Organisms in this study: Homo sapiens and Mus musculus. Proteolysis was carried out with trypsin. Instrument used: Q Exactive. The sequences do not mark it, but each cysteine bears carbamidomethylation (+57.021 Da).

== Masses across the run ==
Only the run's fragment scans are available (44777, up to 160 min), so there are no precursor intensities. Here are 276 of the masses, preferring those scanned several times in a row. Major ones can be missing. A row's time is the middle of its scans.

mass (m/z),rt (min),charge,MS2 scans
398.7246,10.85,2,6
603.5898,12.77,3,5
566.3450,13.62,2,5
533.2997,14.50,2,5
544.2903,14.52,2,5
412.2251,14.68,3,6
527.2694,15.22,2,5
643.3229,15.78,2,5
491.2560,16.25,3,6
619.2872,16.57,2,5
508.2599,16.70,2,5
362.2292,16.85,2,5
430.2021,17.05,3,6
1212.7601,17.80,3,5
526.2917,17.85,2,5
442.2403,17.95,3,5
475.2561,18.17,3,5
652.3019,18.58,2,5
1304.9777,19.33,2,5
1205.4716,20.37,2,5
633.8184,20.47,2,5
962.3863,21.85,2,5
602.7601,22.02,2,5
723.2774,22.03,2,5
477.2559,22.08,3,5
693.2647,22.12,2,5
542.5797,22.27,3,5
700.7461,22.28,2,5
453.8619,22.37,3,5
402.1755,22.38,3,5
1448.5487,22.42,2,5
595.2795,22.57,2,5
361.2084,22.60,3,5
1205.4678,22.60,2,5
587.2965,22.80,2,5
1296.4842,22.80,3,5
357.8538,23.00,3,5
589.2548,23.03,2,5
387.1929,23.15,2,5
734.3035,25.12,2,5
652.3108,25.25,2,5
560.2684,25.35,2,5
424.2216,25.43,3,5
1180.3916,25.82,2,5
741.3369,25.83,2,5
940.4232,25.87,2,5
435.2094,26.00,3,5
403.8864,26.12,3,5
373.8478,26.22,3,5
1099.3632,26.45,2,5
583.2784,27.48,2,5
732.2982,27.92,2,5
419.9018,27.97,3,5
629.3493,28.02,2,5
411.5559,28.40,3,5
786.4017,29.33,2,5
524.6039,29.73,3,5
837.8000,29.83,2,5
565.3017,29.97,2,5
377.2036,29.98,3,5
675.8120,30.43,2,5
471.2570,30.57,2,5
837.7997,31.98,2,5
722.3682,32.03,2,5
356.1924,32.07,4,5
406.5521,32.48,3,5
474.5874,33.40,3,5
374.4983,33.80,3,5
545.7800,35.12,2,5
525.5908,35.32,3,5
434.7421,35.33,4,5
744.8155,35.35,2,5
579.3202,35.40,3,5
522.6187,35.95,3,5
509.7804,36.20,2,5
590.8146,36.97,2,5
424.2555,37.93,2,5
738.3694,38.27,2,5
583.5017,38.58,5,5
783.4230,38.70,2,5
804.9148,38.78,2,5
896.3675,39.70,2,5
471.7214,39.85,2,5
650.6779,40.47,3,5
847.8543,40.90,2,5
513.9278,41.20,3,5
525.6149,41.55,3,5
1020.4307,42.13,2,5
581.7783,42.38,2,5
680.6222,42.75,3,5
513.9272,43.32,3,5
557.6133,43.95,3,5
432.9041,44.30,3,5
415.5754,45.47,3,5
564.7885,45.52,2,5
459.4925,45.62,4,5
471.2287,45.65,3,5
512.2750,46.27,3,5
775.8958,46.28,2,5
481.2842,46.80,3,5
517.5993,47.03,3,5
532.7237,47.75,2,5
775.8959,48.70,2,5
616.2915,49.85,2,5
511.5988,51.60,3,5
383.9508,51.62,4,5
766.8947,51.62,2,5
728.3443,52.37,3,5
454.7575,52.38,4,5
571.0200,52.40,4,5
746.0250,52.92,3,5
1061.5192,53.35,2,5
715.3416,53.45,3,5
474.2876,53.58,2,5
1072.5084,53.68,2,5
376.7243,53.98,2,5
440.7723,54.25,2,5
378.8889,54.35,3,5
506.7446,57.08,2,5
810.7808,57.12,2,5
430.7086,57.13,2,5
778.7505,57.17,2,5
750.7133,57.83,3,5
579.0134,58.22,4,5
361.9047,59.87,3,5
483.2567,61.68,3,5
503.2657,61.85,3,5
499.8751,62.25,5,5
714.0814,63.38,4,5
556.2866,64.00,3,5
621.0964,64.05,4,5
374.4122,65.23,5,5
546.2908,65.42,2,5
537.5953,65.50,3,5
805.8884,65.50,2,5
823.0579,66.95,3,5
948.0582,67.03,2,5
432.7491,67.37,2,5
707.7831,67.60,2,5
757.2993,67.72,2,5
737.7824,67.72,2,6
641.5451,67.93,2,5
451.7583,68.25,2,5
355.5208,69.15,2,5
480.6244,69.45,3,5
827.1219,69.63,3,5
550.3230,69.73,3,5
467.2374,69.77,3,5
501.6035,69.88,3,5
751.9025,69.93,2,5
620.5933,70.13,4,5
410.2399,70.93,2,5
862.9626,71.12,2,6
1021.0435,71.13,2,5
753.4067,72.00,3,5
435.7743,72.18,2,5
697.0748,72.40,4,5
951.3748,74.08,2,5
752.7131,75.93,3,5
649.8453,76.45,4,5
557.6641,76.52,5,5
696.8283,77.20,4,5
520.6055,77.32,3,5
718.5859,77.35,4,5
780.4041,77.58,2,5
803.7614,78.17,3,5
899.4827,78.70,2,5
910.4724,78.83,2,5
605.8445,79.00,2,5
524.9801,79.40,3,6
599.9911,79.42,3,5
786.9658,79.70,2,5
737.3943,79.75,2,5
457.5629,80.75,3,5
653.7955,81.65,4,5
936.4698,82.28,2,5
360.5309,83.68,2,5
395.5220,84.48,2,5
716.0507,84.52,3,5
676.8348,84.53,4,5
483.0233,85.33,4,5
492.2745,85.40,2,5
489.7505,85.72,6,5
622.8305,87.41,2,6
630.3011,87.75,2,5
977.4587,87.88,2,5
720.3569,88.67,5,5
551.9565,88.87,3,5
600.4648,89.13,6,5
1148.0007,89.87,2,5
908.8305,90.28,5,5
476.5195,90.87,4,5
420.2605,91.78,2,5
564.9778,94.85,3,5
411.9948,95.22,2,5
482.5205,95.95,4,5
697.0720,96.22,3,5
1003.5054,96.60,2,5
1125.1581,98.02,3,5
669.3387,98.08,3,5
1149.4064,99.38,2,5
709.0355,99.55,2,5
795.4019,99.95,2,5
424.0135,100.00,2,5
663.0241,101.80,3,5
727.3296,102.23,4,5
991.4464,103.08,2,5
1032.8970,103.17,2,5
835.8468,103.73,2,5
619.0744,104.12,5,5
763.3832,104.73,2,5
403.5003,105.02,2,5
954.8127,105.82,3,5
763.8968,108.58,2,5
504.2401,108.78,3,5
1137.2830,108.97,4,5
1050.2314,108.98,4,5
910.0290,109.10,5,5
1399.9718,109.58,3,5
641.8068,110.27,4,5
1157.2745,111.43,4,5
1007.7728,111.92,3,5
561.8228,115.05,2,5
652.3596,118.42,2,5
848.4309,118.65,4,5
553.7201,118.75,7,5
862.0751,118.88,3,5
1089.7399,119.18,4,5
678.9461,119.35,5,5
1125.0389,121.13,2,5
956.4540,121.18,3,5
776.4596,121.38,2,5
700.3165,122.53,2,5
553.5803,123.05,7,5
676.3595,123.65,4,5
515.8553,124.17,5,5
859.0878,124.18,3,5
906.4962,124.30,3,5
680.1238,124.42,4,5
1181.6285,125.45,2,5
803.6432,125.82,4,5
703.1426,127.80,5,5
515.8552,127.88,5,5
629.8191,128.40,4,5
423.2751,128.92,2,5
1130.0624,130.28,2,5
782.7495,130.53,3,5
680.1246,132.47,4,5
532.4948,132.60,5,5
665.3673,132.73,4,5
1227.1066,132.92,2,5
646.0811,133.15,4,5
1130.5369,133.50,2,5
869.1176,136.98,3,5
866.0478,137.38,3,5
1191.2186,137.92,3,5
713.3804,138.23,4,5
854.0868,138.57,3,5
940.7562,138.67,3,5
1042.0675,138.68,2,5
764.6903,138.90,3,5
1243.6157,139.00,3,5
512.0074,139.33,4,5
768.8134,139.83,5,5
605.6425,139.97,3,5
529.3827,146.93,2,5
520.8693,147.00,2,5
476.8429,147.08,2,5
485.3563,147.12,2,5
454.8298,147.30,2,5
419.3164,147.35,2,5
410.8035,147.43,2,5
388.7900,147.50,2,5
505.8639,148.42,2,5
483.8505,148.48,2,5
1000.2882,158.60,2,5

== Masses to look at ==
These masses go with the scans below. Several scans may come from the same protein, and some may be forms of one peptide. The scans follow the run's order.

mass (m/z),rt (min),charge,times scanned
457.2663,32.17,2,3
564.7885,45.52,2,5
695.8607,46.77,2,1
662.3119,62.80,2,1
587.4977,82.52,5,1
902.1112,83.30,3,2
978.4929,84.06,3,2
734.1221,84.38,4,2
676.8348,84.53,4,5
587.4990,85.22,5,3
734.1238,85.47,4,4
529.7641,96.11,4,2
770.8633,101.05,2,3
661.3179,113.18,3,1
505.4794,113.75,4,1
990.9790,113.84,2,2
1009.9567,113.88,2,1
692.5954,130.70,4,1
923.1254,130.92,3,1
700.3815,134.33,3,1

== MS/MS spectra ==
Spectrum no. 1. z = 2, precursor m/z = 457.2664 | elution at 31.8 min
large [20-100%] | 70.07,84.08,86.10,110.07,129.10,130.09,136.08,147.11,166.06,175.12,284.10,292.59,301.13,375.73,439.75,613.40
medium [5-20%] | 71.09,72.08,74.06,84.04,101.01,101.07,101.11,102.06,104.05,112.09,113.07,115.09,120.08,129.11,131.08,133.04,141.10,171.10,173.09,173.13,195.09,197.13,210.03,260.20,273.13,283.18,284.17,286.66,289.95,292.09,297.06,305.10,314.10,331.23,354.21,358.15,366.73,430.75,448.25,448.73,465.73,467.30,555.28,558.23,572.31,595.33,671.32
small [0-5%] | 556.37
Interpreted peaks: y1 +K (147.11), y2 +L (260.20), y3 +A (331.23), y5 +PK (556.37), y6 +G (613.40), y7++ +H (375.73), b2 +YH (301.13), b3 +G (358.15), y1-H2O (129.10), y1-NH3 (130.09), a2 (273.13), internal-GPK (283.18), internal-GPKA (354.21), immonium P (70.07), immonium K-NH3 (84.08), immonium L/I (86.10), immonium K (101.11), immonium H (110.07), immonium Y (136.08)
Proposed peptide: YHGPKALK
Assignment confidence: almost certain
Protein: Clustered mitochondria protein homolog (Cluh, Q5SW19, Mus musculus)

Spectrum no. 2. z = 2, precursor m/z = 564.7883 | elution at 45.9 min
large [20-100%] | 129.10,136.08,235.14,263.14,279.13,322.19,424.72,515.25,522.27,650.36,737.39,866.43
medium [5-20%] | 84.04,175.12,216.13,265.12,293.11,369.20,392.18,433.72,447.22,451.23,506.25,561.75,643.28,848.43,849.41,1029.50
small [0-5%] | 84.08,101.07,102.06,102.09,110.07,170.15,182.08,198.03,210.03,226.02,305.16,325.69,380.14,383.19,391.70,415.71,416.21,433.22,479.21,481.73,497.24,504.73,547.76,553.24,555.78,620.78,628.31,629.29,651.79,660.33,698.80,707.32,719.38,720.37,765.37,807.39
Interpreted peaks: y1 +R (175.12), y2 +F (322.19), y3 +E (451.23), y4 +A (522.27), y5 +K (650.36), y5++ (325.69), y6 +S (737.39), y6++ (369.20), y7 +E (866.43), y7++ (433.72), y8 +Y (1029.50), y8++ (515.25), b2 +VY (263.14), b3 +E (392.18), b4 +S (479.21), b7 +KAE (807.39), y2-NH3 (305.16), y3-H2O (433.22), y6-H2O (719.38), y6-NH3 (720.37), y7-H2O (848.43), y7-NH3 (849.41), y7-H2O++ (424.72), y8-H2O++ (506.25), b6-H2O (660.33), a2 (235.14), precursor-H2O++ (555.78), internal-SK (216.13), internal-YE-CO (265.12), internal-YE (293.11), internal-YES (380.14), internal-ESKA (416.21), immonium E-H2O (84.04), immonium K-NH3 (84.08), immonium E (102.06), immonium Y (136.08)
Proposed peptide: VYESKAEFR
Assignment confidence: almost certain
Protein: Clustered mitochondria protein homolog (Cluh, Q5SW19, Mus musculus)

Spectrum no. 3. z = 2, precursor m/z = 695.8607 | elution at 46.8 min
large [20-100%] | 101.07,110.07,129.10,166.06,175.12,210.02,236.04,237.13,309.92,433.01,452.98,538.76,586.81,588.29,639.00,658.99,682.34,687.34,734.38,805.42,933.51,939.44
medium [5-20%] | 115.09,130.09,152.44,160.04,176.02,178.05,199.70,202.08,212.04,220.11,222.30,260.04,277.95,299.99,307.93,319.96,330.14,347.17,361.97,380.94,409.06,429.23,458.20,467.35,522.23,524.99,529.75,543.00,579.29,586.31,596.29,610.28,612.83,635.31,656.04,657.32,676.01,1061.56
Interpreted peaks: y1 +R (175.12), y4 +MSE (522.23), y5 +L (635.31), y6 +V (734.38), y7 +A (805.42), y8 +K (933.51), y9 +Q (1061.56), b2 +SN (202.08), b3 +Q (330.14), b4 +Q (458.20), b6 +KA (657.32), y10-H2O++ (586.31), y10-NH3++ (586.81), precursor-NH3++ (687.34), immonium Q (101.07)
Proposed peptide: SNQQKAVLMSER
Assignment confidence: almost certain
Protein: Clustered mitochondria protein homolog (Cluh, Q5SW19, Mus musculus)

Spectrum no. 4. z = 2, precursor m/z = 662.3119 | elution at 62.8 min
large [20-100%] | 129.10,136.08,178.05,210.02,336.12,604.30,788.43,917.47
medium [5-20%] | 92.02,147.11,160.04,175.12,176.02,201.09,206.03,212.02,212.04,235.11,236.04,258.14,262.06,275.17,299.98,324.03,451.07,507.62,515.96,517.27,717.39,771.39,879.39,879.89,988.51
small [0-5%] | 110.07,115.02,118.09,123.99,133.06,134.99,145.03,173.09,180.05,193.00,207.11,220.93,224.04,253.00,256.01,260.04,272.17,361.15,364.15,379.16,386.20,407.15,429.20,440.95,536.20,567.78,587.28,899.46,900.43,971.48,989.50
Interpreted peaks: y1 +K (147.11), y2 +Q (275.17), y4 +NQ (517.27), y5 +S (604.30), y6 +L (717.39), y7 +A (788.43), y8 +E (917.47), y9 +A (988.51), b3 +GDY (336.12), b4 +A (407.15), b5 +E (536.20), y1-H2O (129.10), y2-NH3 (258.14), y3-NH3 (386.20), y5-NH3 (587.28), y7-NH3 (771.39), y8-H2O (899.46), y9-NH3 (971.48), y10-NH3++ (567.78), a4 (379.16), internal-YAE (364.15), immonium Y (136.08)
Proposed peptide: GDYAEALSNQQK
Assignment confidence: almost certain
Protein: Clustered mitochondria protein homolog (Cluh, Q5SW19, Mus musculus)

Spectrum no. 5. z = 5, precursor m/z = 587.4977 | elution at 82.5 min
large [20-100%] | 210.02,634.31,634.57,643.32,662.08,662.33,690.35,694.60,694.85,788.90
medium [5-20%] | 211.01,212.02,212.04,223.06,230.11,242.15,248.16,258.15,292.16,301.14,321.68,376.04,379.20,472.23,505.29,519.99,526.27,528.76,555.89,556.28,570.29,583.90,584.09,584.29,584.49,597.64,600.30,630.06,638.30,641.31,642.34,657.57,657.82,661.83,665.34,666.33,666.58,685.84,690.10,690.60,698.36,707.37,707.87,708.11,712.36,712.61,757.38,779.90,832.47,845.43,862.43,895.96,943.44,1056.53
Interpreted peaks: y2 +TK (248.16), y4 +EK (505.29), y5++ +H (321.68), y6 +D (757.38), y6++ (379.20), y8 +GE (943.44), y8++ (472.23), y9 +L (1056.53), y9++ (528.76), y11++ +TQ (643.32), y12++ +K (707.37), y13++ +Y (788.90), y13+++ (526.27), y14++ +I (845.43), y15++ +T (895.96), y15+++ (597.64), y23^5 (555.89), b6 (666.33), y11-H2O++ (634.31), y12-H2O++ (698.36), y13-H2O++ (779.90), precursor-H2O^5 (583.90), precursor-NH3^5 (584.09), precursor-NH3^5 isotope (584.29), precursor-NH3^5 2nd isotope (584.49), y12++ isotope (707.87)
Proposed peptide: SALQHEKEGYTIYKTQLGEDHEKTK
Assignment confidence: almost certain
Protein: Clustered mitochondria protein homolog (Cluh, Q5SW19, Mus musculus)

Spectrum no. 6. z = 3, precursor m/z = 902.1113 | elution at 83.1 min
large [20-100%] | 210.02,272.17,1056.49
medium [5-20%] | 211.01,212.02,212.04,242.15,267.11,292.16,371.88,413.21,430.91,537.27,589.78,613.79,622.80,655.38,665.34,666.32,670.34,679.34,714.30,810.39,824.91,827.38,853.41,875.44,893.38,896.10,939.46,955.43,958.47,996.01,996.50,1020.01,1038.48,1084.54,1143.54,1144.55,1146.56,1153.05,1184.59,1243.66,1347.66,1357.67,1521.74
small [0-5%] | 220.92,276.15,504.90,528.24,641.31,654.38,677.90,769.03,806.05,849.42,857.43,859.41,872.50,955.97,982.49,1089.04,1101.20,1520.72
Relative to scan 5, the neutral mass is about 229.14 Da lighter. The peaks in common include that scan's b6. Shifted by that mass: scan 5's y4 to 276.15 (y2 here), y6 to 528.24 (y4 here), y8 to 714.30 (y6 here), y9 to 827.38 (y7 here).
Interpreted peaks: y2 +EK (276.15), y3 +H (413.21), y4 +D (528.24), y6 +GE (714.30), y7 +L (827.38), y8 +Q (955.43), y9 +T (1056.49), y10 +K (1184.59), y11 +Y (1347.66), y16++ (955.97), y17++ +K (1020.01), y18++ +E (1084.54), y19++ +H (1153.05), y21+++ +LQ (849.42), b5 (537.27), b6 +E (666.32), b10 (1143.54), b11++ +T (622.80), b12 +I (1357.67), b12++ (679.34), b13 +Y (1520.72), b14++ +K (824.91), b15++ +T (875.44), b16++ +Q (939.46), b17++ +L (996.01), b19++ +GE (1089.04), b20++ +D (1146.56), y9-H2O (1038.48), y11-H2O++ (665.34), y19-NH3++ (1144.55), b11-H2O++ (613.79), b12-H2O++ (670.34), precursor-H2O+++ (896.10), internal-LQ (242.15), internal-HE (267.11), internal-YK (292.16)
Proposed peptide: SALQHEKEGYTIYKTQLGEDHEK
Assignment confidence: almost certain
Protein: Clustered mitochondria protein homolog (Cluh, Q5SW19, Mus musculus)

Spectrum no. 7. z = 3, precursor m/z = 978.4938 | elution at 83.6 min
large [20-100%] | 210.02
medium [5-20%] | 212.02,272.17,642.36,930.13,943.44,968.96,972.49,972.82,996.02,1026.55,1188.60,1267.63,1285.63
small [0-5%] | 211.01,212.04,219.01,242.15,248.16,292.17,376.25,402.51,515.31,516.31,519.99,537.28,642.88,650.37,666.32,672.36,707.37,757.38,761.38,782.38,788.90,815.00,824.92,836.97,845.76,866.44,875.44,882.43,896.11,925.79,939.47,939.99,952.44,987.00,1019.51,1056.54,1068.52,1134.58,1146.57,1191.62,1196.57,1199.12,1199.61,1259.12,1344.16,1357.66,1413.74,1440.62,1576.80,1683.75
Same neutral mass as scan 5, at another charge. Recurring here: scan 5's b6, y2, y6, y8, y9, y12++ and y13++.
Interpreted peaks: y2 +TK (248.16), y3 +K (376.25), y5 +HE (642.36), y6 +D (757.38), y8 +GE (943.44), y9 +L (1056.54), y11 +TQ (1285.63), y12 +K (1413.74), y12++ (707.37), y13 +Y (1576.80), y13++ (788.90), y19++ (1134.58), y21++ +HE (1267.63), b5 (537.28), b6 +E (666.32), b12 (1357.66), b14++ +YK (824.92), b15++ +T (875.44), b16++ +Q (939.47), b17++ +L (996.02), b20++ +GED (1146.57), y21-NH3++ (1259.12), b15-H2O++ (866.44), b17-H2O++ (987.00), precursor-H2O+++ (972.49), precursor-NH3+++ (972.82)
Proposed peptide: SALQHEKEGYTIYKTQLGEDHEKTK
Assignment confidence: almost certain
Protein: Clustered mitochondria protein homolog (Cluh, Q5SW19, Mus musculus)

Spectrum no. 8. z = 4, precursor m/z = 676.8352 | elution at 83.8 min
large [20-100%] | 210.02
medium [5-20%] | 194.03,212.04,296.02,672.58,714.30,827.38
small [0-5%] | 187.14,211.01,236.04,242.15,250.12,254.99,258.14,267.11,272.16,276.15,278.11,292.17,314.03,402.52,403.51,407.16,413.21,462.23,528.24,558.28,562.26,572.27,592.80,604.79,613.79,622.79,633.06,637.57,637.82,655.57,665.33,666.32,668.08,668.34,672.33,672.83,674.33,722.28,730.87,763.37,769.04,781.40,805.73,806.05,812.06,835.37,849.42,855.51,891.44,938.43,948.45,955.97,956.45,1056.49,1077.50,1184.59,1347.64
The same neutral mass as scan 6, in a different charge state. Shared peaks include that scan's y4, y6, y7, y9, y10, y11, y16++ and y21+++.
Interpreted peaks: y2 +EK (276.15), y3 +H (413.21), y4 +D (528.24), y6 +GE (714.30), y7 +L (827.38), y9 +TQ (1056.49), y10 +K (1184.59), y10++ (592.80), y11 +Y (1347.64), y11++ (674.33), y12++ +I (730.87), y13++ +T (781.40), y15++ +GY (891.44), y16++ +E (955.97), y19+++ +HEK (769.04), y21+++ +LQ (849.42), b3 +SAL (272.16), b6 +QHE (666.32), b8++ +KE (462.23), b10++ +GY (572.27), b11++ +T (622.79), y2-H2O (258.14), y8-NH3 (938.43), y11-H2O++ (665.33), b11-H2O++ (613.79), precursor-H2O++++ (672.33), precursor-NH3++++ (672.58), precursor-NH3++++ isotope (672.83)
Proposed peptide: SALQHEKEGYTIYKTQLGEDHEK
Assignment confidence: almost certain
Protein: Clustered mitochondria protein homolog (Cluh, Q5SW19, Mus musculus)

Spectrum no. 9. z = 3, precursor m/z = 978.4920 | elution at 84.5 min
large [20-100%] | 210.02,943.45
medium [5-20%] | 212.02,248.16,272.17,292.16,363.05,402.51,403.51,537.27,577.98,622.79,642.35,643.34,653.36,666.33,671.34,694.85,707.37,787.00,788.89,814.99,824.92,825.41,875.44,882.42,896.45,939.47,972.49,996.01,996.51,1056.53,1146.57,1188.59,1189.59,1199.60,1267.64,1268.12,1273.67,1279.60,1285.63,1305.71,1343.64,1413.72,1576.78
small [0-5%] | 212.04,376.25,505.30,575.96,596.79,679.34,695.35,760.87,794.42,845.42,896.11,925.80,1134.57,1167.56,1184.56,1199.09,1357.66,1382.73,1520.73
The same neutral mass as scan 5, in a different charge state, but 2 min later. Shared peaks include that scan's b6, y2, y4, y8, y9 and y12++.
Interpreted peaks: y2 +TK (248.16), y3 +K (376.25), y4 +E (505.30), y5 +H (642.35), y8 +GED (943.45), y9 +L (1056.53), y11 +TQ (1285.63), y12 +K (1413.72), y12++ (707.37), y13 +Y (1576.78), y19++ (1134.57), y20++ +E (1199.09), y21++ +H (1267.64), y23+++ +LQ (925.80), b5 (537.27), b6 +E (666.33), b7 +K (794.42), b11++ (622.79), b12 +I (1357.66), b12++ (679.34), b13 +Y (1520.73), b13++ (760.87), b14++ +K (824.92), b15++ +T (875.44), b16++ +Q (939.47), b17++ +L (996.01), b20++ +GED (1146.57), b22++ +HE (1279.60), b23++ +K (1343.64), y10-NH3 (1167.56), precursor-H2O+++ (972.49), internal-YK (292.16), b17++ isotope (996.51), y20++ isotope (1199.60)
Proposed peptide: SALQHEKEGYTIYKTQLGEDHEKTK
Assignment confidence: almost certain
Protein: Clustered mitochondria protein homolog (Cluh, Q5SW19, Mus musculus)

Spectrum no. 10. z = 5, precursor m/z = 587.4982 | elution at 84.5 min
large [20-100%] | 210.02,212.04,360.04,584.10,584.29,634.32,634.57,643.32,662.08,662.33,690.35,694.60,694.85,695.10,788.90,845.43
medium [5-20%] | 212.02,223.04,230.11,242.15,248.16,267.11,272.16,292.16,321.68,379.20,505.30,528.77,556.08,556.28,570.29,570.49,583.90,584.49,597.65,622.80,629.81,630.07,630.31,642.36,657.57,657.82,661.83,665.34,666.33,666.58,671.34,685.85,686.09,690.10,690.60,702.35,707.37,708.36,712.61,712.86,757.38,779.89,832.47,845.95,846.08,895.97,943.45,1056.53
Same neutral mass as scan 9, in a different charge state and at about the same time. Shared peaks include that scan's b11++, y2, y4, y5, y8, y9 and y12++.
Interpreted peaks: y2 +TK (248.16), y4 +EK (505.30), y5 +H (642.36), y5++ (321.68), y6 +D (757.38), y6++ (379.20), y8 +GE (943.45), y9 +L (1056.53), y9++ (528.77), y11++ +TQ (643.32), y12++ +K (707.37), y13++ +Y (788.90), y15++ +TI (895.97), y15+++ (597.65), y21+++ (845.43), b3 +SAL (272.16), b11++ (622.80), y11-H2O++ (634.32), y13-H2O++ (779.89), precursor-H2O^5 (583.90), precursor-NH3^5 (584.10), precursor-NH3^5 isotope (584.29), precursor-NH3^5 2nd isotope (584.49)
Proposed peptide: SALQHEKEGYTIYKTQLGEDHEKTK
Assignment confidence: almost certain
Protein: Clustered mitochondria protein homolog (Cluh, Q5SW19, Mus musculus)

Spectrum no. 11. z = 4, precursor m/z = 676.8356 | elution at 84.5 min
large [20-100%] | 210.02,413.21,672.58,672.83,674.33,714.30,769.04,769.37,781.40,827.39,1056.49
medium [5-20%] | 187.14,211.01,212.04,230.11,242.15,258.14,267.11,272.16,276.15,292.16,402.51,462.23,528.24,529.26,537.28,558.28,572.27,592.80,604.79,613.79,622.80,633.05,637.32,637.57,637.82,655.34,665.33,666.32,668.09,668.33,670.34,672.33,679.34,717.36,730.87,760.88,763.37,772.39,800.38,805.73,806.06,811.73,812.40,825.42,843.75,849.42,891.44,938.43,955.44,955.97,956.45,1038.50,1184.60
The same neutral mass as scan 6, in a different charge state. Shared peaks include that scan's y4, y6, y7, y8, y9, y10, y16++ and y21+++.
Interpreted peaks: y2 +EK (276.15), y3 +H (413.21), y4 +D (528.24), y6 +GE (714.30), y7 +L (827.39), y8 +Q (955.44), y9 +T (1056.49), y10 +K (1184.60), y10++ (592.80), y11++ +Y (674.33), y12++ +I (730.87), y13++ +T (781.40), y15++ +GY (891.44), y16++ +E (955.97), y19+++ +HEK (769.04), y20+++ +Q (811.73), y21+++ +L (849.42), y21++++ (637.32), b3 +SAL (272.16), b5 +QH (537.28), b6 +E (666.32), b8++ +KE (462.23), b10++ +GY (572.27), b11++ +T (622.80), b12++ +I (679.34), b13++ +Y (760.88), y2-H2O (258.14), y8-NH3 (938.43), y11-H2O++ (665.33), y13-H2O++ (772.39), b11-H2O++ (613.79), b12-H2O++ (670.34), precursor-H2O++++ (672.33), precursor-NH3++++ (672.58), internal-TQ (230.11), internal-LQ (242.15), internal-HE (267.11), internal-YK (292.16), y21++++ isotope (637.57), y21++++ 2nd isotope (637.82), precursor-NH3++++ isotope (672.83), y19+++ isotope (769.37)
Proposed peptide: SALQHEKEGYTIYKTQLGEDHEK
Assignment confidence: almost certain
Protein: Clustered mitochondria protein homolog (Cluh, Q5SW19, Mus musculus)

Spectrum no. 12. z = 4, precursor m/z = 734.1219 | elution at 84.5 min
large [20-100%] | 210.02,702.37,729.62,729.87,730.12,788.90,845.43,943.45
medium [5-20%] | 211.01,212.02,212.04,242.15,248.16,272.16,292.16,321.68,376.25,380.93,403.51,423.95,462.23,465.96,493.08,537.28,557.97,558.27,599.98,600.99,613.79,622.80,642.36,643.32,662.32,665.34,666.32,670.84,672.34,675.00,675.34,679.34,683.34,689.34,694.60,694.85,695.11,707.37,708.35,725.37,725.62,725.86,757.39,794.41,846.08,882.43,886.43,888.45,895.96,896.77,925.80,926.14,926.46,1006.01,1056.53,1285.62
Same neutral mass as scan 7, at another charge. Shared peaks include that scan's y3, y5, y6, y8, y9, y11, y12++ and y13++.
Interpreted peaks: y2 +TK (248.16), y3 +K (376.25), y5 +HE (642.36), y5++ (321.68), y6 +D (757.39), y7 +E (886.43), y8 +G (943.45), y9 +L (1056.53), y11 +TQ (1285.62), y11++ (643.32), y12++ +K (707.37), y13++ +Y (788.90), y14++ +I (845.43), y15++ +T (895.96), y17++ +GY (1006.01), y23+++ (925.80), y23++++ (694.60), b3 +SAL (272.16), b5 +QH (537.28), b6 +E (666.32), b7 +K (794.41), b8++ +E (462.23), b11++ +GYT (622.80), b12++ +I (679.34), b18+++ (683.34), b11-H2O++ (613.79), precursor-H2O++++ (729.62), precursor-NH3++++ (729.87), y23++++ isotope (694.85), y23++++ 2nd isotope (695.11), precursor-NH3++++ isotope (730.12)
Proposed peptide: SALQHEKEGYTIYKTQLGEDHEKTK
Assignment confidence: almost certain
Protein: Clustered mitochondria protein homolog (Cluh, Q5SW19, Mus musculus)

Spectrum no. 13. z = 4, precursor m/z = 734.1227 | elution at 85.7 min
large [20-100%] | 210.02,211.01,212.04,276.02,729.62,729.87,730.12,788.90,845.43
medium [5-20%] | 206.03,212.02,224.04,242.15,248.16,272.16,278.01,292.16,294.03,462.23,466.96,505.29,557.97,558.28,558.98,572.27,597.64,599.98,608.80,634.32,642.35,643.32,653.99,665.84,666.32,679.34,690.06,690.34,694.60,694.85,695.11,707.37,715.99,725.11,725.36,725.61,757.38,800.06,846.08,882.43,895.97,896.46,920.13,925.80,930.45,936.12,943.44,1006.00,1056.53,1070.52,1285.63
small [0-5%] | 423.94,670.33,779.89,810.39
The same neutral mass as scan 7, in a different charge state, but 2 min later. Shared peaks include scan 7's y2, y5, y6, y8, y9, y11, y12++ and y13++.
Interpreted peaks: y2 +TK (248.16), y4 +EK (505.29), y5 +H (642.35), y6 +D (757.38), y8 +GE (943.44), y9 +L (1056.53), y11 +TQ (1285.63), y11++ (643.32), y12++ +K (707.37), y13++ +Y (788.90), y14++ +I (845.43), y15++ +T (895.97), y15+++ (597.64), y17++ +GY (1006.00), y18++ +E (1070.52), y23+++ (925.80), y23++++ (694.60), b3 +SAL (272.16), b6 +QHE (666.32), b8++ +KE (462.23), b10++ +GY (572.27), b12++ +TI (679.34), b21+++ (810.39), y11-H2O++ (634.32), y13-H2O++ (779.89), b12-H2O++ (670.33), b16-H2O++ (930.45), precursor-H2O++++ (729.62), precursor-NH3++++ (729.87), y23++++ isotope (694.85), precursor-NH3++++ isotope (730.12), y15++ isotope (896.46)
Proposed peptide: SALQHEKEGYTIYKTQLGEDHEKTK
Assignment confidence: almost certain
Protein: Clustered mitochondria protein homolog (Cluh, Q5SW19, Mus musculus)

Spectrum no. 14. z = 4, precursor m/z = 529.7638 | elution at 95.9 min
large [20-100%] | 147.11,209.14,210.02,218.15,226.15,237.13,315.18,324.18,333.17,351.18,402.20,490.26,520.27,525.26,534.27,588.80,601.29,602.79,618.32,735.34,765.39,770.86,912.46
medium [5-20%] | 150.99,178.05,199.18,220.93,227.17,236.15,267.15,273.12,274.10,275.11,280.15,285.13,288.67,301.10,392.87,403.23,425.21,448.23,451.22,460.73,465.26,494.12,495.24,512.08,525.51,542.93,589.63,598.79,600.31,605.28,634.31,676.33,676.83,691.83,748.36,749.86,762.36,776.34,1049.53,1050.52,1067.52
Interpreted peaks: y1 +K (147.11), y2 +A (218.15), y4 +GQ (403.23), y5 +S (490.26), y6 +Q (618.32), y7 +F (765.39), y8 +F (912.46), y9 +H (1049.53), y9++ (525.26), y10++ +F (598.79), y11++ +A (634.31), y12++ +D (691.83), y13++ +S (735.34), y14++ +A (770.86), b2 +HV (237.13), b3 +N (351.18), b4 +P (448.23), b5++ +K (288.67), b6++ +A (324.18), b8++ +SD (425.21), b9++ +A (460.73), b10 +F (1067.52), b10++ (534.27), b11++ +H (602.79), b11+++ (402.20), b12++ +F (676.33), b12+++ (451.22), b13++ +F (749.86), b14+++ +Q (542.93), y6-H2O (600.31), y6-NH3 (601.29), y7-NH3 (748.36), b3-H2O (333.17), b5-NH3++ (280.15), b6-H2O++ (315.18), a2 (209.14), precursor-NH3++++ (525.51), internal-PK (226.15), internal-QSG (273.12), internal-ASD (274.10), internal-FH (285.13), b12++ isotope (676.83)
Proposed peptide: HVNPKASDAFHFFQSGQAK
Assignment confidence: almost certain
Protein: Clustered mitochondria protein homolog (Cluh, Q5SW19, Mus musculus)

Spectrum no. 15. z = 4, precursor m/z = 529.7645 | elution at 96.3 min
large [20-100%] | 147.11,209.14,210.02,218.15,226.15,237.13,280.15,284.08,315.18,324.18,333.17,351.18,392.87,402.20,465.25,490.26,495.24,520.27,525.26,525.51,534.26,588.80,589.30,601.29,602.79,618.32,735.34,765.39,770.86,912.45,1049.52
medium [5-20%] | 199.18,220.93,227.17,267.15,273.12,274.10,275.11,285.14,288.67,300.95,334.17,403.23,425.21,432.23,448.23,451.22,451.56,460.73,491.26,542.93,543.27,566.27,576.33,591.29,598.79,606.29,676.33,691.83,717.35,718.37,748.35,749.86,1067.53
Same precursor as scan 14 and at about the same time. Shared peaks include that scan's y7, y8, y9, y9++, y10++, y12++, y13++ and y14++.
Interpreted peaks: y1 +K (147.11), y2 +A (218.15), y4 +GQ (403.23), y5 +S (490.26), y6 +Q (618.32), y7 +F (765.39), y8 +F (912.45), y9 +H (1049.52), y9++ (525.26), y10++ +F (598.79), y12++ +DA (691.83), y13++ +S (735.34), y14++ +A (770.86), y16+++ +PK (589.30), b2 +HV (237.13), b3 +N (351.18), b4 +P (448.23), b5 +K (576.33), b5++ (288.67), b6++ +A (324.18), b8++ +SD (425.21), b9++ +A (460.73), b10 +F (1067.53), b10++ (534.26), b11++ +H (602.79), b11+++ (402.20), b12++ +F (676.33), b12+++ (451.22), b13++ +F (749.86), b14+++ +Q (542.93), y6-NH3 (601.29), y7-NH3 (748.35), b3-H2O (333.17), b5-NH3++ (280.15), b6-H2O++ (315.18), a2 (209.14), precursor-NH3++++ (525.51), internal-PK (226.15), internal-QSG (273.12), internal-ASD (274.10), internal-FH (285.14), b12+++ isotope (451.56), b14+++ isotope (543.27)
Proposed peptide: HVNPKASDAFHFFQSGQAK
Assignment confidence: almost certain
Protein: Clustered mitochondria protein homolog (Cluh, Q5SW19, Mus musculus)

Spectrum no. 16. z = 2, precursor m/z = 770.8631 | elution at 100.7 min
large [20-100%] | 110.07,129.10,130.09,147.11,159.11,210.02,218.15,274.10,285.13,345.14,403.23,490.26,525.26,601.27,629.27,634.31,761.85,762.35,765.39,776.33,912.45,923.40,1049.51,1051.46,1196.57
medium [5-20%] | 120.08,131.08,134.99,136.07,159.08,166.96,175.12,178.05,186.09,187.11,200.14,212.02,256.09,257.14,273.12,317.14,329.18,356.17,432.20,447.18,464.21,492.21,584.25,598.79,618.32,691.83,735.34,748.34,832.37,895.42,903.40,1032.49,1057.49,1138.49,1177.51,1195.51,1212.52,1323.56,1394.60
Compared with scan 14, this peptide measures about 575.31 Da lighter. Recurring here: that scan's y7, y8, y9, y9++, y10++, y11++, y12++ and y13++. Moved by the same mass: scan 14's b10 to 492.21 (b5 here).
Interpreted peaks: y1 +K (147.11), y2 +A (218.15), y4 +GQ (403.23), y5 +S (490.26), y6 +Q (618.32), y7 +F (765.39), y8 +F (912.45), y9 +H (1049.51), y9++ (525.26), y10 +F (1196.57), y10++ (598.79), y11++ +A (634.31), y12++ +D (691.83), y13++ +S (735.34), b2 +AS (159.08), b3 +D (274.10), b4 +A (345.14), b5 +F (492.21), b6 +H (629.27), b7 +F (776.33), b8 +F (923.40), b9 +Q (1051.46), b10 +S (1138.49), b11 +G (1195.51), b12 +Q (1323.56), b13 +A (1394.60), y1-H2O (129.10), y1-NH3 (130.09), y2-H2O (200.14), y3-NH3 (329.18), y8-NH3 (895.42), y9-NH3 (1032.49), b3-H2O (256.09), b11-H2O (1177.51), a2 (131.08), a4 (317.14), a5 (464.21), a6 (601.27), a7 (748.34), precursor-H2O++ (761.85), precursor-NH3++ (762.35), internal-GQ (186.09), internal-FH-CO (257.14), internal-QSG (273.12), internal-FH (285.13), internal-AFH (356.17), internal-FHF (432.20), immonium H (110.07), immonium F (120.08)
Proposed peptide: ASDAFHFFQSGQAK
Assignment confidence: almost certain
Protein: Clustered mitochondria protein homolog (Cluh, Q5SW19, Mus musculus)

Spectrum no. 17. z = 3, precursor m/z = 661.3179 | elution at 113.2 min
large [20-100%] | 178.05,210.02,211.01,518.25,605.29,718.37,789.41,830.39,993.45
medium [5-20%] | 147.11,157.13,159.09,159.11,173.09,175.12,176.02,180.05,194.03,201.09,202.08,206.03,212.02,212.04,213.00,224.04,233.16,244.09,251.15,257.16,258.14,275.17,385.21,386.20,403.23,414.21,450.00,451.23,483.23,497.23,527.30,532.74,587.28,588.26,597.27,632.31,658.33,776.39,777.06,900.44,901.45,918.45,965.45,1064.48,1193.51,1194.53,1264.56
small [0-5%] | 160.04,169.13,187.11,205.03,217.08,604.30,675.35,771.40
Interpreted peaks: y1 +K (147.11), y2 +Q (275.17), y3 +Q (403.23), y4 +N[Deamidated] (518.25), y5 +S (605.29), y6 +L (718.37), y7 +A (789.41), y8 +E (918.45), b2 +LH (251.15), b3 +Y (414.21), b4 +I (527.30), b5 +M (658.33), b7 +GD (830.39), b8 +Y (993.45), b8++ (497.23), b9 +A (1064.48), b9++ (532.74), b10 +E (1193.51), b10++ (597.27), b11 +A (1264.56), y2-H2O (257.16), y2-NH3 (258.14), y3-NH3 (386.20), y5-H2O (587.28), y5-NH3 (588.26), y7-H2O (771.40), y8-H2O (900.44), a8 (965.45), internal-AE-CO (173.09), internal-AE (201.09), internal-N[Deamidated]Q (244.09)
Proposed peptide: LHYIMGDYAEALSN[Deamidated]QQK
Assignment confidence: almost certain
Protein: Clustered mitochondria protein homolog (Cluh, Q5SW19, Mus musculus)

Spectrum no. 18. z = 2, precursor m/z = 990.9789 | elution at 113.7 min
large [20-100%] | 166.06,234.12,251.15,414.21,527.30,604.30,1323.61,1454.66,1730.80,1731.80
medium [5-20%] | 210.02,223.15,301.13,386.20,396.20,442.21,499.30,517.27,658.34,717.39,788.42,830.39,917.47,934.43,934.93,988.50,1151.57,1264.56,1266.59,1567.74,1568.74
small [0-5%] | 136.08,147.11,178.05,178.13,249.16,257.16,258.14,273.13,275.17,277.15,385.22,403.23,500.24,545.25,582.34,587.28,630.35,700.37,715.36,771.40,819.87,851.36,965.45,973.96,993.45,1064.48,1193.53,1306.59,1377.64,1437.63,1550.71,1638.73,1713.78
Compared with scan 17, the neutral mass is about 0.99 Da lighter. Shared peaks include that scan's b7, b8, b9, b10, b11, y1, y2 and y3. Moved by the same mass: scan 17's y4 to 517.27, y5 to 604.30, y6 to 717.39, y7 to 788.42, y8 to 917.47.
Interpreted peaks: y1 +K (147.11), y2 +Q (275.17), y3 +Q (403.23), y4 +N (517.27), y5 +S (604.30), y6 +L (717.39), y7 +A (788.42), y8 +E (917.47), y9 +A (988.50), y10 +Y (1151.57), y11 +D (1266.59), y12 +G (1323.61), y13 +M (1454.66), y14 +I (1567.74), y15 +Y (1730.80), y16++ +H (934.43), b2 +LH (251.15), b3 +Y (414.21), b4 +I (527.30), b5 +M (658.34), b6 +G (715.36), b7 +D (830.39), b8 +Y (993.45), b9 +A (1064.48), b10 +E (1193.53), b11 +A (1264.56), b12 +L (1377.64), y2-H2O (257.16), y2-NH3 (258.14), y3-H2O (385.22), y3-NH3 (386.20), y4-NH3 (500.24), y5-NH3 (587.28), y6-NH3 (700.37), y7-NH3 (771.40), y12-NH3 (1306.59), y13-NH3 (1437.63), y14-NH3 (1550.71), y15-NH3 (1713.78), b3-H2O (396.20), a2 (223.15), a4 (499.30), a5 (630.35), a8 (965.45), internal-YI-CO (249.16), internal-HY-CO (273.13), internal-YI (277.15), internal-HY (301.13), internal-HYIM (545.25), immonium Y (136.08), y16++ isotope (934.93), y14 isotope (1568.74), y15 isotope (1731.80)
Proposed peptide: LHYIMGDYAEALSNQQK
Assignment confidence: almost certain
Protein: Clustered mitochondria protein homolog (Cluh, Q5SW19, Mus musculus)

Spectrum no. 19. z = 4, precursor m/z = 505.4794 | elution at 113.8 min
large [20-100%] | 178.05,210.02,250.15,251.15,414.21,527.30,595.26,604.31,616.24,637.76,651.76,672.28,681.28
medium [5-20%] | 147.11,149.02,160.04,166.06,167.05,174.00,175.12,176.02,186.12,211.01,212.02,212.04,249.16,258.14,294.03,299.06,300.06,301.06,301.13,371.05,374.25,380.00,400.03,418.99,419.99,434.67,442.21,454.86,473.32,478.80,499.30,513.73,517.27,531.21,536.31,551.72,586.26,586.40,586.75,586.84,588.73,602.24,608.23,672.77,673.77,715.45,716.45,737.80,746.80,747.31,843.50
Relative to scan 18, this peptide measures about 37.95 Da heavier. Shared peaks include scan 18's b2, b3, b4, y1, y4 and y5.
Interpreted peaks: y1 +K (147.11), y4 +NQQ (517.27), y5 +S (604.31), y9++ (513.73), y10++ +Y (595.26), y12++ +GD (681.28), y13++ +M (746.80), b2 +LH (251.15), b3 +Y (414.21), b4 +I (527.30), b10++ (616.24), b11++ +A (651.76), y2-NH3 (258.14), y10-H2O++ (586.26), y10-NH3++ (586.75), y12-H2O++ (672.28), y12-NH3++ (672.77), y13-H2O++ (737.80), a4 (499.30), y13++ isotope (747.31)
Proposed peptide: LHYIMGDYAEALSNQQK and a calcium ion in place of two protons (+37.947 Da), position not fixed by the fragments
Assignment confidence: highly likely
Protein: Clustered mitochondria protein homolog (Cluh, Q5SW19, Mus musculus)

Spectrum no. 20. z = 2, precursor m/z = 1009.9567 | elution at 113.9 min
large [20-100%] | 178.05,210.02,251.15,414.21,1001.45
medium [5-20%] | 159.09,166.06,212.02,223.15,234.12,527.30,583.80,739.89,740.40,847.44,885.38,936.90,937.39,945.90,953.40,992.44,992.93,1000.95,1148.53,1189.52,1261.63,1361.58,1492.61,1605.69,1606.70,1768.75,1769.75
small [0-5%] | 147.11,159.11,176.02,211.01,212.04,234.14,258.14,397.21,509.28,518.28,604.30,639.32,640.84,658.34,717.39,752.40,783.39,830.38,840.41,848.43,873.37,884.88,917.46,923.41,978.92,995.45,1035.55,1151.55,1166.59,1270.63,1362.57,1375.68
Relative to scan 18, the neutral mass is about 37.96 Da heavier. Shared peaks include scan 18's b3, b4, b5, y1, y5, y6, y8 and y10. Moved by the same mass, divided by the ion's charge: scan 18's y12 to 1361.58, y13 to 1492.61, y14 to 1605.69, y15 to 1768.75, y16++ to 953.40.
Interpreted peaks: y1 +K (147.11), y5 (604.30), y6 +L (717.39), y8 +EA (917.46), y10 +YA (1151.55), y12 +GD[Cation:K] (1361.58), y13 +M (1492.61), y14 +I (1605.69), y15 +Y (1768.75), y15++ (884.88), y16++ +H (953.40), b2 +LH (251.15), b3 +Y (414.21), b4 +I (527.30), b5 +M (658.34), b16++ (936.90), y2-NH3 (258.14), a2 (223.15), precursor-H2O++ (1000.95), precursor-NH3++ (1001.45), b16++ isotope (937.39), y14 isotope (1606.70), y15 isotope (1769.75)
Proposed peptide: LHYIMGDYAEALSNQQK with a potassium ion in place of a proton (+37.956 Da); the site is not settled
Assignment confidence: highly likely
Protein: Clustered mitochondria protein homolog (Cluh, Q5SW19, Mus musculus)

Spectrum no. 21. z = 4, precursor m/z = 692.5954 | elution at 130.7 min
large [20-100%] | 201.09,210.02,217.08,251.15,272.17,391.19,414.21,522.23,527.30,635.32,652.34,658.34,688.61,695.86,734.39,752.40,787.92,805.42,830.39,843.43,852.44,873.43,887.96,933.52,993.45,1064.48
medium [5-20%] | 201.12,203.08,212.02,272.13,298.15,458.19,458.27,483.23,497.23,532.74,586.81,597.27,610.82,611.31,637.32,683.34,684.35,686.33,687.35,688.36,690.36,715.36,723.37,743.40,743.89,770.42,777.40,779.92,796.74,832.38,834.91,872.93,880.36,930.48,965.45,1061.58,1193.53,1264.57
Compared with scan 18, the neutral mass is about 786.41 Da heavier. The peaks in common include that scan's b4, b5, b6, b7, b8, b9, b10 and b11. Shifted by that mass: scan 18's y1 to 933.52 (y8 here), y2 to 1061.58 (y9 here).
Interpreted peaks: y3 +SER (391.19), y4 +M (522.23), y5 +L (635.32), y6 +V (734.39), y7 +A (805.42), y8 +K (933.52), y9 +Q (1061.58), y11++ +NQ (652.34), y12++ +S (695.86), y13++ +L (752.40), y14++ +A (787.92), y15++ +E (852.44), y16++ +A (887.96), b2 +LH (251.15), b3 +Y (414.21), b4 +I (527.30), b5 +M (658.34), b6 +G (715.36), b7 +D (830.39), b8 +Y (993.45), b8++ (497.23), b9 +A (1064.48), b9++ (532.74), b10 +E (1193.53), b10++ (597.27), b11 +A (1264.57), y10-NH3++ (586.81), y12-NH3++ (687.35), y13-H2O++ (743.40), y13-NH3++ (743.89), y15-H2O++ (843.43), a8 (965.45), internal-AE (201.09), internal-LS (201.12), internal-SE (217.08), internal-AEA (272.13)
Proposed peptide: LHYIMGDYAEALSNQQKAVLMSER
Assignment confidence: almost certain
Protein: Clustered mitochondria protein homolog (Cluh, Q5SW19, Mus musculus)

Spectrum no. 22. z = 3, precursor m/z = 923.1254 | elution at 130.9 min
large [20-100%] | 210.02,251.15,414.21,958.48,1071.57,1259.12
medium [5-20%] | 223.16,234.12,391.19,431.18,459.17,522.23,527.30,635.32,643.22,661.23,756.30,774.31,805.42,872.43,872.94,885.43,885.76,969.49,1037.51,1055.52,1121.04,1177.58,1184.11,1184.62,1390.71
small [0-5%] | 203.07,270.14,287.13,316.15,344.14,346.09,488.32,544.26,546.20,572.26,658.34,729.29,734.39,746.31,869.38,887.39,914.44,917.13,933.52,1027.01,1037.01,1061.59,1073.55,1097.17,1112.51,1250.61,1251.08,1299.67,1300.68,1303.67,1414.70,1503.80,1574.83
The same neutral mass as scan 21, at another charge and at about the same time. The peaks in common include that scan's b5, y3, y4, y5, y6, y7, y8 and y9.
Interpreted peaks: y3 +SER (391.19), y4 +M (522.23), y5 +L (635.32), y6 +V (734.39), y7 +A (805.42), y8 +K (933.52), y9 +Q (1061.59), y11 +NQ (1303.67), y12 +S (1390.71), y13 +L (1503.80), y14 +A (1574.83), y17++ +YAE (969.49), y18++ +D (1027.01), y19++ +G (1055.52), y20++ +M (1121.04), y21++ +I (1177.58), y22++ +Y (1259.12), y23+++ +H (885.43), b2 +LH (251.15), b3 +Y (414.21), b4 +I (527.30), b5 +M (658.34), y2-NH3 (287.13), y20-NH3++ (1112.51), y22-NH3++ (1250.61), a2 (223.16), y23+++ isotope (885.76)
Proposed peptide: LHYIMGDYAEALSNQQKAVLMSER
Assignment confidence: almost certain
Protein: Clustered mitochondria protein homolog (Cluh, Q5SW19, Mus musculus)

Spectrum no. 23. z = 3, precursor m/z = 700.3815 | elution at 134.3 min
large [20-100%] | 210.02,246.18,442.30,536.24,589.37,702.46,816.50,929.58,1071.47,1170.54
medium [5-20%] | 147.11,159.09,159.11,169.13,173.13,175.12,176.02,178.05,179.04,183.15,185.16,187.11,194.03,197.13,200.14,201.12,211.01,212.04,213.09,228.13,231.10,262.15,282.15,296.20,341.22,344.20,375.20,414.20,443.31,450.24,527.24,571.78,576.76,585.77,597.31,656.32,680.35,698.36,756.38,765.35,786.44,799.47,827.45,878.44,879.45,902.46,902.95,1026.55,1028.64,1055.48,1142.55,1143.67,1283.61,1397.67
Interpreted peaks: y1 +K (147.11), y2 +V (246.18), y3++ +V (173.13), y4 +P (442.30), y5 +F (589.37), y6 +I (702.46), y7 +N (816.50), y8 +L (929.58), y9 +V (1028.64), y10 +D (1143.67), b2 +H[Oxidation]K (282.15), b4 +PA (450.24), b5 +F (597.31), b6 +T (698.36), b7++ +E (414.20), b9 +ED (1071.47), b9++ (536.24), b10 +V (1170.54), b10++ (585.77), b11 +L (1283.61), b12 +N (1397.67), y7-NH3 (799.47), b6-H2O (680.35), b9-H2O++ (527.24), b10-H2O++ (576.76), a10 (1142.55), internal-PV-CO (169.13), internal-PV (197.13), internal-LN-CO (200.14), internal-TE-H2O (213.09), internal-LN (228.13), internal-TE (231.10), internal-PVV (296.20), internal-LNI (341.22), internal-FPV (344.20), internal-NIF (375.20)
Proposed peptide: H[Oxidation]KPAFTEEDVLNIFPVVK
Assignment confidence: more likely than not
Protein: Clustered mitochondria protein homolog (Cluh, Q5SW19, Mus musculus), if the peptide is right

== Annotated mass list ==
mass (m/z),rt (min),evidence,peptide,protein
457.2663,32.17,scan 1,YHGPKALK,Cluh
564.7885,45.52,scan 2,VYESKAEFR,Cluh
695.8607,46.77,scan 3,SNQQKAVLMSER,Cluh
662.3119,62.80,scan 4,GDYAEALSNQQK,Cluh
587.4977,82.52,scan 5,SALQHEKEGYTIYKTQLGEDHEKTK,Cluh
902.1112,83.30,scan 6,SALQHEKEGYTIYKTQLGEDHEK,Cluh
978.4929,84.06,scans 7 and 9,SALQHEKEGYTIYKTQLGEDHEKTK,Cluh
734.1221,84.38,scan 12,SALQHEKEGYTIYKTQLGEDHEKTK,Cluh
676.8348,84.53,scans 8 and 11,SALQHEKEGYTIYKTQLGEDHEK,Cluh
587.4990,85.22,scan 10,SALQHEKEGYTIYKTQLGEDHEKTK,Cluh
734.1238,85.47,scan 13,SALQHEKEGYTIYKTQLGEDHEKTK,Cluh
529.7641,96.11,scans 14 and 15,HVNPKASDAFHFFQSGQAK,Cluh
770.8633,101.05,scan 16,ASDAFHFFQSGQAK,Cluh
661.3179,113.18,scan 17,LHYIMGDYAEALSN[Deamidated]QQK,Cluh
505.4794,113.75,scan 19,"LHYIMGDYAEALSNQQK plus a calcium ion in place of two protons (+37.947 Da), site not determined",Cluh
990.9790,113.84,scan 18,LHYIMGDYAEALSNQQK,Cluh
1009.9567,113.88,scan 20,"LHYIMGDYAEALSNQQK and a potassium ion in place of a proton (+37.956 Da), position not fixed by the fragments",Cluh
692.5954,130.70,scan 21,LHYIMGDYAEALSNQQKAVLMSER,Cluh
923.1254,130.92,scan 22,LHYIMGDYAEALSNQQKAVLMSER,Cluh
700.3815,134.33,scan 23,H[Oxidation]KPAFTEEDVLNIFPVVK (uncertain),"Cluh, if the peptide is right"

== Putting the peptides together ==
- Scans 1, 2, 3, 4, 5, 6, 7, 8, 9, 10, 11, 12, 13, 14, 15, 16, 17, 18, 19, 20, 21 and 22: 10 peptides of Clustered mitochondria protein homolog (Cluh, Q5SW19, Mus musculus). These scans cover residues 972-990, 1031-1054, 1139-1146 and 1157-1190 of its 1315 residues. Scan 23 may belong here too.